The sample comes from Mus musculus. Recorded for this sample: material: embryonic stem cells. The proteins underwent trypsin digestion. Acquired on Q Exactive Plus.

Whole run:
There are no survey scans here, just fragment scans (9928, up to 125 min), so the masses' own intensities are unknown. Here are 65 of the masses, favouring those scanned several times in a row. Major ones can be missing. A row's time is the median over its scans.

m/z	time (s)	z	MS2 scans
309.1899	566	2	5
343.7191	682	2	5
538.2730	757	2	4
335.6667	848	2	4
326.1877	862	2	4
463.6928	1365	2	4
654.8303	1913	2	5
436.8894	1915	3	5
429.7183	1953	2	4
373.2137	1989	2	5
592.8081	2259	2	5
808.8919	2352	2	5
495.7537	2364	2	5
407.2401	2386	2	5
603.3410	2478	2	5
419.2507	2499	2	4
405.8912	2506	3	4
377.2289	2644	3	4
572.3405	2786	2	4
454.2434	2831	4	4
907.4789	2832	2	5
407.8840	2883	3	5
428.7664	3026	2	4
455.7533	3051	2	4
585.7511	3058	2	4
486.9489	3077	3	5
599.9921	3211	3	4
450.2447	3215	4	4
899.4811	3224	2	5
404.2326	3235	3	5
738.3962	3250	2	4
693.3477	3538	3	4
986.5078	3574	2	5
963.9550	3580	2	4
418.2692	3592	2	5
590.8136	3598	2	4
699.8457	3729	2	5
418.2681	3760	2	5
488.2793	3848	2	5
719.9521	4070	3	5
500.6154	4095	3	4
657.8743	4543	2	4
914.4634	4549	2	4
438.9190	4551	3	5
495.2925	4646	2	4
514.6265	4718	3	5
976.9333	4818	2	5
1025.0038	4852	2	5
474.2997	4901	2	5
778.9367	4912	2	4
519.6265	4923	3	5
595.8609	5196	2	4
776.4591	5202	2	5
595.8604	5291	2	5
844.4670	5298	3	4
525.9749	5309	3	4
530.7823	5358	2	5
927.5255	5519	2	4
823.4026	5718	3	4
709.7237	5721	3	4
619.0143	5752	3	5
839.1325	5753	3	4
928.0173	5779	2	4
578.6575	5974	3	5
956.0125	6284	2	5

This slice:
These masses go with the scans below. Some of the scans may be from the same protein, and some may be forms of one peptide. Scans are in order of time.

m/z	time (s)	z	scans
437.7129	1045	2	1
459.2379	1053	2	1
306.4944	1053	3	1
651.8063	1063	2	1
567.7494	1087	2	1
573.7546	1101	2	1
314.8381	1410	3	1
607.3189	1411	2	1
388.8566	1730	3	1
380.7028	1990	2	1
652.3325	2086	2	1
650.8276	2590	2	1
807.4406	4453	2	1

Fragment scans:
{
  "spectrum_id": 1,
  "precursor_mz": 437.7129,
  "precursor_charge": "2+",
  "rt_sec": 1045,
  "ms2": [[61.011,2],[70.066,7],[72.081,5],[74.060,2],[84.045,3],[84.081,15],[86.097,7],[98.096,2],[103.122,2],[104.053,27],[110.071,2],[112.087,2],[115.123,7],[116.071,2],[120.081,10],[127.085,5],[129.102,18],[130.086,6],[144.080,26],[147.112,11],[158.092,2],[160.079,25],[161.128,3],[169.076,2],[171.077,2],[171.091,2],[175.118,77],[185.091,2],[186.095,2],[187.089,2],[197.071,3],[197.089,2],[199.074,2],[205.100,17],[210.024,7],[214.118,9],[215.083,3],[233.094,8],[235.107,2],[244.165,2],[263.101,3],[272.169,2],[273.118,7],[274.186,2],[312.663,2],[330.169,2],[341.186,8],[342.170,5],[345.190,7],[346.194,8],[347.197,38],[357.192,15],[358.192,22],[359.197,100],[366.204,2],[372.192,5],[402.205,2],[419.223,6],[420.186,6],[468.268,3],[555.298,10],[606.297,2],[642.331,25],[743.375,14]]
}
Leading candidate: MTSSGHVR, probability 0.99
Protein: LLGL scribble cell polarity complex component 2 (Llgl2, Q3TJ91)
Peaks accounted for: {"imm. V": 72.081, "imm. T": 74.060, "imm. M": 104.053, "imm. H": 110.071, "imm. R-NH3": 112.087, "y1-NH3": 158.092, "y1": 175.118, "a2": 205.100, "b2-H2O": 215.083, "b2": 233.094, "y2": 274.186, "y6-H2O(2+)": 312.663, "y7(2+)": 372.192, "y4": 468.268, "y5": 555.298, "y6": 642.331, "y7": 743.375}

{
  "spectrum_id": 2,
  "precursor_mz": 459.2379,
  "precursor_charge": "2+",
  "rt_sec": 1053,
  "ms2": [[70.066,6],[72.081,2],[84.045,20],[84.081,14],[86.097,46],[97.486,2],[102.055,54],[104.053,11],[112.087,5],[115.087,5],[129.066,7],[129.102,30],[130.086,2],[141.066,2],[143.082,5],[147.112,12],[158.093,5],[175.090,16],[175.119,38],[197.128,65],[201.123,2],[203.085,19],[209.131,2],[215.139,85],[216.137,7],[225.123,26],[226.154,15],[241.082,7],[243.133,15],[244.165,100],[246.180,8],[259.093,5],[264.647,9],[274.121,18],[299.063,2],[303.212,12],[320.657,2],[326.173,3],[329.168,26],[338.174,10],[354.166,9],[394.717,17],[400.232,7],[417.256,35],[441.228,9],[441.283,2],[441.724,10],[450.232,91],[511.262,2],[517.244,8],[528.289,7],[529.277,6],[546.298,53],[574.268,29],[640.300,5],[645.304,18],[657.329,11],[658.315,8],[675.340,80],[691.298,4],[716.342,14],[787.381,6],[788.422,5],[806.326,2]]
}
Leading candidate: ELEENKR, probability 0.99
Protein: Microfibrillar-associated protein 1A (Mfap1a, C0HKD8)
Peaks accounted for: {"imm. E-H2O": 84.045, "imm. K-NH3": 84.081, "imm. L/I": 86.097, "a1": 102.055, "imm. R-NH3": 112.087, "y1-NH3": 158.093, "y1": 175.119, "a2": 215.139, "b2-H2O": 225.123, "EE-H2O internal": 241.082, "b2": 243.133, "EE internal": 259.093, "y4-H2O(2+)": 264.647, "y2": 303.212, "y5-H2O(2+)": 329.168, "y5(2+)": 338.174, "b3-H2O": 354.166, "y6(2+)": 394.717, "y3-NH3": 400.232, "y3": 417.256, "precursor-H2O(2+)": 450.232, "y4-H2O": 528.289, "y4": 546.298, "y5-H2O": 657.329, "y5-NH3": 658.315, "y5": 675.340, "y6": 788.422}

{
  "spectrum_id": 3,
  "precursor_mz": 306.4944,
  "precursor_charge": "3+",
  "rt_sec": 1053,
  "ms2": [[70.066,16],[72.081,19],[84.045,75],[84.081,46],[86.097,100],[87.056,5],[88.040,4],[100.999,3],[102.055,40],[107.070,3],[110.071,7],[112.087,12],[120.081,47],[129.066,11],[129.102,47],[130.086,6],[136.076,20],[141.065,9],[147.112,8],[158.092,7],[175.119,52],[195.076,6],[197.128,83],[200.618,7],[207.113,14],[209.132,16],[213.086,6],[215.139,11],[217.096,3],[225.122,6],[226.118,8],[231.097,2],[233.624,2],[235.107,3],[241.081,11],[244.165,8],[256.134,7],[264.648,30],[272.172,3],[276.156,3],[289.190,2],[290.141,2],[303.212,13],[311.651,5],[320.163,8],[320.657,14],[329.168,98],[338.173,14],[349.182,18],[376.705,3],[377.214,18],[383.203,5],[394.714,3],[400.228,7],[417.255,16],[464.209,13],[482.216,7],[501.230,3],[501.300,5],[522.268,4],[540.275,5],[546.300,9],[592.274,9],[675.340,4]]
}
The same neutral mass as scan 2, in a different charge state and at about the same time. Recurring here: scan 2's y1, y2, y3, y4, y5, y5(2+) and y6(2+).
Leading candidate: ELEENKR, probability 0.99
Protein: Microfibrillar-associated protein 1A (Mfap1a, C0HKD8)
Peaks accounted for: {"imm. E-H2O": 84.045, "imm. K-NH3": 84.081, "imm. L/I": 86.097, "imm. N": 87.056, "a1": 102.055, "imm. R-NH3": 112.087, "y1-NH3": 158.092, "y1": 175.119, "y3-NH3(2+)": 200.618, "y3(2+)": 209.132, "a2": 215.139, "b2-H2O": 225.122, "y4-H2O(2+)": 264.648, "y2": 303.212, "y5-H2O(2+)": 329.168, "y5(2+)": 338.173, "y6(2+)": 394.714, "y3-NH3": 400.228, "y3": 417.255, "EENK internal": 501.230, "y4": 546.300, "y5": 675.340}

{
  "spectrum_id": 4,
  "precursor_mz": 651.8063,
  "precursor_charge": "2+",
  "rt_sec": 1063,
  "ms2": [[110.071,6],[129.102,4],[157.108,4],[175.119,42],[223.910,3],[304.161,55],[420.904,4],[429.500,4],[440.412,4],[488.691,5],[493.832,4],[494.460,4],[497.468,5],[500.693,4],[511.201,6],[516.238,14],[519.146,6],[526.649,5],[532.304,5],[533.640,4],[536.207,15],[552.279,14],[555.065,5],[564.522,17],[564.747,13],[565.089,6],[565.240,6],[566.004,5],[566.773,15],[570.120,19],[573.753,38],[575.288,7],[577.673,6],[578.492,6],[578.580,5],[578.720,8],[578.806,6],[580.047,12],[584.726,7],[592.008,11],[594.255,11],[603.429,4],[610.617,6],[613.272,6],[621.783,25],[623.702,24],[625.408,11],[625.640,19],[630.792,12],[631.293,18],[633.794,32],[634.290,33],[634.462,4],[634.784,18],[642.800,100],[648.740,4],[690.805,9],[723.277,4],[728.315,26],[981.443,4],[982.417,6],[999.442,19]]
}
Leading candidate: RTEEPDRDER, probability 0.99
Protein: Luc7-like protein 3 (Luc7l3, Q5SUF2)
Peaks accounted for: {"y1-H2O": 157.108, "y1": 175.119, "y2": 304.161, "b4": 516.238, "b9(2+)": 564.747, "y9-NH3(2+)": 565.240, "y9(2+)": 573.753, "y4": 575.288, "precursor-H2O(2+)": 642.800, "b6": 728.315, "b8-H2O": 981.443, "b8-NH3": 982.417, "b8": 999.442}

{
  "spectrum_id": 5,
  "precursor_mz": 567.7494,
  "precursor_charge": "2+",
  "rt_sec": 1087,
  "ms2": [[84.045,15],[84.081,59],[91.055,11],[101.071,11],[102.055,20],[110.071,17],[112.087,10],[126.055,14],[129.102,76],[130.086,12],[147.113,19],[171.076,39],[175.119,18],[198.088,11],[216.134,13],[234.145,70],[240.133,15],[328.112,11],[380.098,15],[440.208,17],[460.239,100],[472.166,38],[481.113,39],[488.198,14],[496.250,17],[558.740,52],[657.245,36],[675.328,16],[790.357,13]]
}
Leading candidate: QSEDTNPESK, probability 0.99
Protein: Luc7-like protein 3 (Luc7l3, Q5SUF2)
Peaks accounted for: {"imm. E-H2O": 84.045, "imm. K-NH3": 84.081, "a1": 101.071, "imm. E": 102.055, "y1-H2O": 129.102, "y1-NH3": 130.086, "y1": 147.113, "b2-H2O": 198.088, "y2-H2O": 216.134, "y2": 234.145, "b3-NH3": 328.112, "y4": 460.239, "precursor-H2O(2+)": 558.740, "b6-H2O": 657.245, "y6": 675.328, "y7": 790.357}

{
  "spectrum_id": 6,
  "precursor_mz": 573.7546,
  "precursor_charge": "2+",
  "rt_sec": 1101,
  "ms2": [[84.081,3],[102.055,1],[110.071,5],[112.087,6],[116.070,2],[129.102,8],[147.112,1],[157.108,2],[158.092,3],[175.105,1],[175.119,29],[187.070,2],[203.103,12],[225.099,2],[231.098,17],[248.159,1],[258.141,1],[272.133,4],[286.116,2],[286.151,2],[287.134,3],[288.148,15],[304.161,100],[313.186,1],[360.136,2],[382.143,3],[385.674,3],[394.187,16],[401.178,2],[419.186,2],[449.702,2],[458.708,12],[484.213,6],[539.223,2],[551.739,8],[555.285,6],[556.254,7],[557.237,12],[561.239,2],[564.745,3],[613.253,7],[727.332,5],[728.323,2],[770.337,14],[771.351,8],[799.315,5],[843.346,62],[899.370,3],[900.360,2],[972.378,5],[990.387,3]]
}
Compared with scan 4, this peptide measures about 156.10 Da lighter. Recurring here: that scan's y1 and y2. Moved by the same mass: that scan's b4 to 360.136 (b3 here), b8 to 843.346 (b7 here), y4 to 419.186 (y3 here).
Leading candidate: TEEPDRDER, probability 0.99
Protein: Luc7-like protein 3 (Luc7l3, Q5SUF2)
Peaks accounted for: {"imm. E": 102.055, "imm. R-NH3": 112.087, "y1-H2O": 157.108, "y1-NH3": 158.092, "y1": 175.119, "a2": 203.103, "b2": 231.098, "DR internal": 272.133, "y2-H2O": 286.151, "y2-NH3": 287.134, "y4(2+)": 288.148, "y2": 304.161, "b3": 360.136, "y6-NH3(2+)": 385.674, "y6(2+)": 394.187, "y3-H2O": 401.178, "y3": 419.186, "y7-H2O(2+)": 449.702, "y7(2+)": 458.708, "PDRD internal": 484.213, "precursor-H2O(2+)": 564.745, "PDRDE internal": 613.253, "b6": 728.323, "y6-NH3": 770.337, "b7": 843.346, "y7-NH3": 899.370, "b8": 972.378}

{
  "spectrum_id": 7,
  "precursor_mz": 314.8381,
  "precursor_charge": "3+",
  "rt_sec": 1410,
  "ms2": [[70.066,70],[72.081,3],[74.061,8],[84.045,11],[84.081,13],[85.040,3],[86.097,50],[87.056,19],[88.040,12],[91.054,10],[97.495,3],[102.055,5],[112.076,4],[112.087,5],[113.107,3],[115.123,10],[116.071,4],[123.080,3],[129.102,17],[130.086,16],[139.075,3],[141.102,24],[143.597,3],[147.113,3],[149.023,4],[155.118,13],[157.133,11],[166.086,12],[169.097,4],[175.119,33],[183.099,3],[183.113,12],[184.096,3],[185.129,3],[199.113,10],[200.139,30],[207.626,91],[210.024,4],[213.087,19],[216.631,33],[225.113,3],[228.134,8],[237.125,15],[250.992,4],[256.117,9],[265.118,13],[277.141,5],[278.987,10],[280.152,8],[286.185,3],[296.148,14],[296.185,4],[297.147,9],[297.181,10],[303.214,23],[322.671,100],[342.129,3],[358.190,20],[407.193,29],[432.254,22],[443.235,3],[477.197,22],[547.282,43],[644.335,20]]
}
Leading candidate: NLAPDEKR, probability 0.99
Protein: Luc7-like protein 3 (Luc7l3, Q5SUF2)
Peaks accounted for: {"imm. P": 70.066, "imm. E-H2O": 84.045, "imm. K-NH3": 84.081, "imm. L/I": 86.097, "a1": 87.056, "imm. D": 88.040, "imm. E": 102.055, "imm. R-NH3": 112.087, "AP-CO internal": 141.102, "y2-NH3(2+)": 143.597, "LA-CO internal": 157.133, "AP internal": 169.097, "y1": 175.119, "LA internal": 185.129, "a2": 200.139, "y3-H2O(2+)": 207.626, "PD internal": 213.087, "y3(2+)": 216.631, "b2": 228.134, "y2-NH3": 286.185, "y2": 303.214, "y5(2+)": 322.671, "PDE internal": 342.129, "y6(2+)": 358.190, "y3": 432.254, "y4": 547.282, "y5": 644.335}

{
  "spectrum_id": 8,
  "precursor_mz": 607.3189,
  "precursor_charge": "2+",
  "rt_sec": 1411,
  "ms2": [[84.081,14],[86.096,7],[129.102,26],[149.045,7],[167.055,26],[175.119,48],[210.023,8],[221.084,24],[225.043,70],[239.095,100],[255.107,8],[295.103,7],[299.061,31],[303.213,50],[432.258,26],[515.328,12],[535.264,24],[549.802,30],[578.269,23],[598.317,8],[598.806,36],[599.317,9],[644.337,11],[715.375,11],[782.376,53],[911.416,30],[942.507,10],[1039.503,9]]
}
Relative to scan 7, this peptide measures about 271.13 Da heavier. The peaks in common include scan 7's y1, y2, y3 and y5.
Leading candidate: DRNLAPDEKR, probability 0.99
Protein: Luc7-like protein 3 (Luc7l3, Q5SUF2)
Peaks accounted for: {"imm. K-NH3": 84.081, "imm. L/I": 86.096, "y1": 175.119, "b2-NH3": 255.107, "y2": 303.213, "y3": 432.258, "y9(2+)": 549.802, "precursor-H2O(2+)": 598.317, "precursor-NH3(2+)": 598.806, "y5": 644.337, "y6": 715.375, "b7": 782.376, "b8": 911.416, "y8": 942.507, "b9": 1039.503}

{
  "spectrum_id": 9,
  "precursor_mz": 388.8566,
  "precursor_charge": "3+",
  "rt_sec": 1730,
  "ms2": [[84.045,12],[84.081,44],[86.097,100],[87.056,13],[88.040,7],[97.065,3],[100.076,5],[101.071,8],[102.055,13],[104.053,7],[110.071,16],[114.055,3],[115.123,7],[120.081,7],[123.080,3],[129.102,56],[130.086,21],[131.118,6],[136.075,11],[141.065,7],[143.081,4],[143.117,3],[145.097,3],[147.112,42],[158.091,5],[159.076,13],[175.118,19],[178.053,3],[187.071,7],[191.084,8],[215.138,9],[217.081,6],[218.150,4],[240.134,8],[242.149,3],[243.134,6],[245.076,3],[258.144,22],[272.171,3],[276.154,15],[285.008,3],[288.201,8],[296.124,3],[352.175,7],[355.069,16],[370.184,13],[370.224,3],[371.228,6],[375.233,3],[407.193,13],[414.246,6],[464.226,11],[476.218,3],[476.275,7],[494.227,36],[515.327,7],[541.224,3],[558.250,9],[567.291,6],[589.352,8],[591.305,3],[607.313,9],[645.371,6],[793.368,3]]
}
Leading candidate: NEKGEISMEK, probability 0.99
Protein: Microfibrillar-associated protein 1A (Mfap1a, C0HKD8)
Peaks accounted for: {"imm. E-H2O": 84.045, "imm. K-NH3": 84.081, "imm. L/I": 86.097, "a1": 87.056, "imm. E": 102.055, "imm. M": 104.053, "y1-H2O": 129.102, "y1-NH3": 130.086, "y1": 147.112, "GE-CO internal": 159.076, "GE internal": 187.071, "EI-CO internal": 215.138, "EI internal": 243.134, "y2-H2O": 258.144, "y2": 276.154, "y3": 407.193, "y4-H2O": 476.218, "y4": 494.227, "b5-NH3": 541.224, "b5": 558.250, "y5": 607.313, "y7": 793.368}

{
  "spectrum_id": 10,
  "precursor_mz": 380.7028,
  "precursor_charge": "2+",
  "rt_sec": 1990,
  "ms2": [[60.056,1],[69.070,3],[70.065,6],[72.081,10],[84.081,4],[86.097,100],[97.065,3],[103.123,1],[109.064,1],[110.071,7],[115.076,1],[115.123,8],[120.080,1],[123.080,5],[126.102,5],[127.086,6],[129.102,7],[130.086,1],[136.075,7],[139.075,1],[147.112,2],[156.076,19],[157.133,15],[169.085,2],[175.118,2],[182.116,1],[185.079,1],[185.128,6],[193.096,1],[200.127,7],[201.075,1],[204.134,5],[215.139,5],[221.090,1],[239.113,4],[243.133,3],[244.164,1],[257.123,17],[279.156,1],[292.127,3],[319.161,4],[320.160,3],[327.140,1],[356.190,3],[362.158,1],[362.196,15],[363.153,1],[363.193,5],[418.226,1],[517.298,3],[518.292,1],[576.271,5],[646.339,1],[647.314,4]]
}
Leading candidate: NAAGKDGK, probability 0.80
Protein: Striatin-4 (Strn4, P58404), if the peptide is right
Peaks accounted for: {"imm. K-NH3": 84.081, "y1-H2O": 129.102, "y1-NH3": 130.086, "y1": 147.112, "y2": 204.134, "b3-H2O": 239.113, "b3": 257.123, "y6-H2O(2+)": 279.156, "y3": 319.161}

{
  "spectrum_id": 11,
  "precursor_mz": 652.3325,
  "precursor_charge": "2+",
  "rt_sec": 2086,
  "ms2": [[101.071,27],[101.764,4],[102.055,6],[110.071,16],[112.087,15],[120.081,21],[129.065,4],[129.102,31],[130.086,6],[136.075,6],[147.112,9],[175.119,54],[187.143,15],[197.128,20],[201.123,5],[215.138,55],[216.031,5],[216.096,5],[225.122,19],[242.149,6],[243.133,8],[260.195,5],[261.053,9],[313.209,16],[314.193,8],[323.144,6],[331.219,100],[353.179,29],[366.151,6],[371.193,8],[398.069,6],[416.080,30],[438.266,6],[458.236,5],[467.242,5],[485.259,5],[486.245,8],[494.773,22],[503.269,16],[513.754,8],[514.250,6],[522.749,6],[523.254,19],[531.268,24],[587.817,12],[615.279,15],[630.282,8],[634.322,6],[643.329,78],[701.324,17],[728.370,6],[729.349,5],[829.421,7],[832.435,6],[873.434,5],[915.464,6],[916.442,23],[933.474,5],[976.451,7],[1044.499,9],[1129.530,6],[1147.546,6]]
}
Leading candidate: EIQSTLEGDRR, probability 0.99
Protein: LLGL scribble cell polarity complex component 2 (Llgl2, Q3TJ91)
Peaks accounted for: {"imm. Q": 101.071, "a1": 102.055, "imm. R-NH3": 112.087, "y1": 175.119, "a2": 215.138, "QS internal": 216.096, "b2-H2O": 225.122, "IQ internal": 242.149, "b2": 243.133, "y2-H2O": 313.209, "y2-NH3": 314.193, "y2": 331.219, "b3-H2O": 353.179, "b3": 371.193, "y8-H2O(2+)": 458.236, "y8(2+)": 467.242, "y4-H2O": 485.259, "y4-NH3": 486.245, "y4": 503.269, "y9-NH3(2+)": 522.749, "y9(2+)": 531.268, "y10(2+)": 587.817, "y5-NH3": 615.279, "precursor-H2O(2+)": 643.329, "y6-NH3": 728.370, "y7-NH3": 829.421, "y8-H2O": 915.464, "y8-NH3": 916.442, "y8": 933.474, "y9-NH3": 1044.499, "b10": 1129.530}

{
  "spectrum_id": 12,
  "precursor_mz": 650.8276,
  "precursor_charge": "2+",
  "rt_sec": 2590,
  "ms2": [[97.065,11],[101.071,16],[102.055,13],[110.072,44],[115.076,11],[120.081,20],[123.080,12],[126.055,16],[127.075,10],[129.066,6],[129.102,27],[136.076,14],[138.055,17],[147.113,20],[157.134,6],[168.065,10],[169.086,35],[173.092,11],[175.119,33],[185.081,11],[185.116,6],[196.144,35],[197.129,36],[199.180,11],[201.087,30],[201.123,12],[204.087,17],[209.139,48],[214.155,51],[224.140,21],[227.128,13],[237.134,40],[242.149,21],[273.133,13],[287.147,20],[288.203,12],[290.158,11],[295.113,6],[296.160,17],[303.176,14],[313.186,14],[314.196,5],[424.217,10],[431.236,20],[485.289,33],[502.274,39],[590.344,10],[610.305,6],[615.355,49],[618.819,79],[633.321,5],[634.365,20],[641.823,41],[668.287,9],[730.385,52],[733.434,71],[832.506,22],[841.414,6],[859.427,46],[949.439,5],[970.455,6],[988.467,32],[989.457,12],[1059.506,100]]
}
Leading candidate: QLAEEDLAQQR, probability 0.99
Protein: Plectin (Plec, Q9QXS1)
Peaks accounted for: {"a1": 101.071, "imm. E": 102.055, "AE-CO internal": 173.092, "y1": 175.119, "AE internal": 201.087, "a2": 214.155, "b2-H2O": 224.140, "b2": 242.149, "b3-NH3": 296.160, "y2": 303.176, "b3": 313.186, "b4-H2O": 424.217, "y3": 431.236, "y4": 502.274, "y5": 615.355, "precursor-H2O(2+)": 641.823, "b6-H2O": 668.287, "y6": 730.385, "y7-H2O": 841.414, "y7": 859.427, "y8-H2O": 970.455, "y8": 988.467, "y9": 1059.506}

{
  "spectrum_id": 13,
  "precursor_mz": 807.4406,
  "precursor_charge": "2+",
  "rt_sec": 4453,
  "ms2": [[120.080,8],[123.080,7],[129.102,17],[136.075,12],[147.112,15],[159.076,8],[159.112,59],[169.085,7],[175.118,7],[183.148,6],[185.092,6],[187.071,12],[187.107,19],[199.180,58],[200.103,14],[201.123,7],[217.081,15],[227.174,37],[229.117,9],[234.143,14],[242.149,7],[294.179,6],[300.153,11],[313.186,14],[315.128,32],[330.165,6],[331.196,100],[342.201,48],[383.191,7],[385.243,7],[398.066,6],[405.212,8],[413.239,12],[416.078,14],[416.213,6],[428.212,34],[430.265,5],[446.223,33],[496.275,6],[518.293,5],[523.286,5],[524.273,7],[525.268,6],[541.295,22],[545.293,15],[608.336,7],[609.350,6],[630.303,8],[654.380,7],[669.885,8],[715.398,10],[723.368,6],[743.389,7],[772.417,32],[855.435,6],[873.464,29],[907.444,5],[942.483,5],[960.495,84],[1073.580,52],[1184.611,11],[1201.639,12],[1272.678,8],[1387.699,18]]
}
Leading candidate: LLDAQLSTGGIVDPSK, probability 0.99
Protein: Plectin (Plec, Q9QXS1)
Peaks accounted for: {"y1-H2O": 129.102, "y1": 147.112, "TG internal": 159.076, "PS internal": 185.092, "DA internal": 187.071, "a2": 199.180, "AQ internal": 200.103, "LS internal": 201.123, "b2": 227.174, "LD internal": 229.117, "y2": 234.143, "QL internal": 242.149, "LDA internal": 300.153, "y3-H2O": 313.186, "DAQ internal": 315.128, "y3": 331.196, "b3": 342.201, "a4": 385.243, "b4": 413.239, "y4-H2O": 428.212, "y4": 446.223, "b5-H2O": 523.286, "b5-NH3": 524.273, "b5": 541.295, "y5": 545.293, "b6": 654.380, "y7": 715.398, "y8": 772.417, "y9": 873.464, "y10-H2O": 942.483, "y10": 960.495, "y11": 1073.580, "y12-NH3": 1184.611, "y12": 1201.639, "y13": 1272.678, "y14": 1387.699}

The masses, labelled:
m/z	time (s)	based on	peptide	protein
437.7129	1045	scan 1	MTSSGHVR	Llgl2
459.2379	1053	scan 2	ELEENKR	Mfap1a
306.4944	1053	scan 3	ELEENKR	Mfap1a
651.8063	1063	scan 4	RTEEPDRDER	Luc7l3
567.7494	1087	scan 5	QSEDTNPESK	Luc7l3
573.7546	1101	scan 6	TEEPDRDER	Luc7l3
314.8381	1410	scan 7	NLAPDEKR	Luc7l3
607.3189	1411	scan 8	DRNLAPDEKR	Luc7l3
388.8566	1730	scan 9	NEKGEISMEK	Mfap1a
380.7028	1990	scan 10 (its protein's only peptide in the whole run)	NAAGKDGK (uncertain)	Strn4, if the peptide is right (rests on one peptide)
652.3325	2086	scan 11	EIQSTLEGDRR	Llgl2
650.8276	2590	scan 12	QLAEEDLAQQR	Plec
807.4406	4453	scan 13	LLDAQLSTGGIVDPSK	Plec

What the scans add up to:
- Scans 1 and 11: 2 peptides of LLGL scribble cell polarity complex component 2 (Llgl2, Q3TJ91). These scans cover residues 958-965 and 995-1005 of its 1027 residues.
- Scans 2, 3 and 9: 2 peptides of Microfibrillar-associated protein 1A (Mfap1a, C0HKD8). These scans cover residues 24-33 and 251-257 of its 439 residues.
- Scans 4, 5, 6, 7 and 8: 5 peptides of Luc7-like protein 3 (Luc7l3, Q5SUF2). These scans cover residues 15-24, 237-246 and 399-408 of its 432 residues.
- Scans 12 and 13: 2 peptides of Plectin (Plec, Q9QXS1). These scans cover residues 2440-2450 and 3277-3292 of its 4691 residues.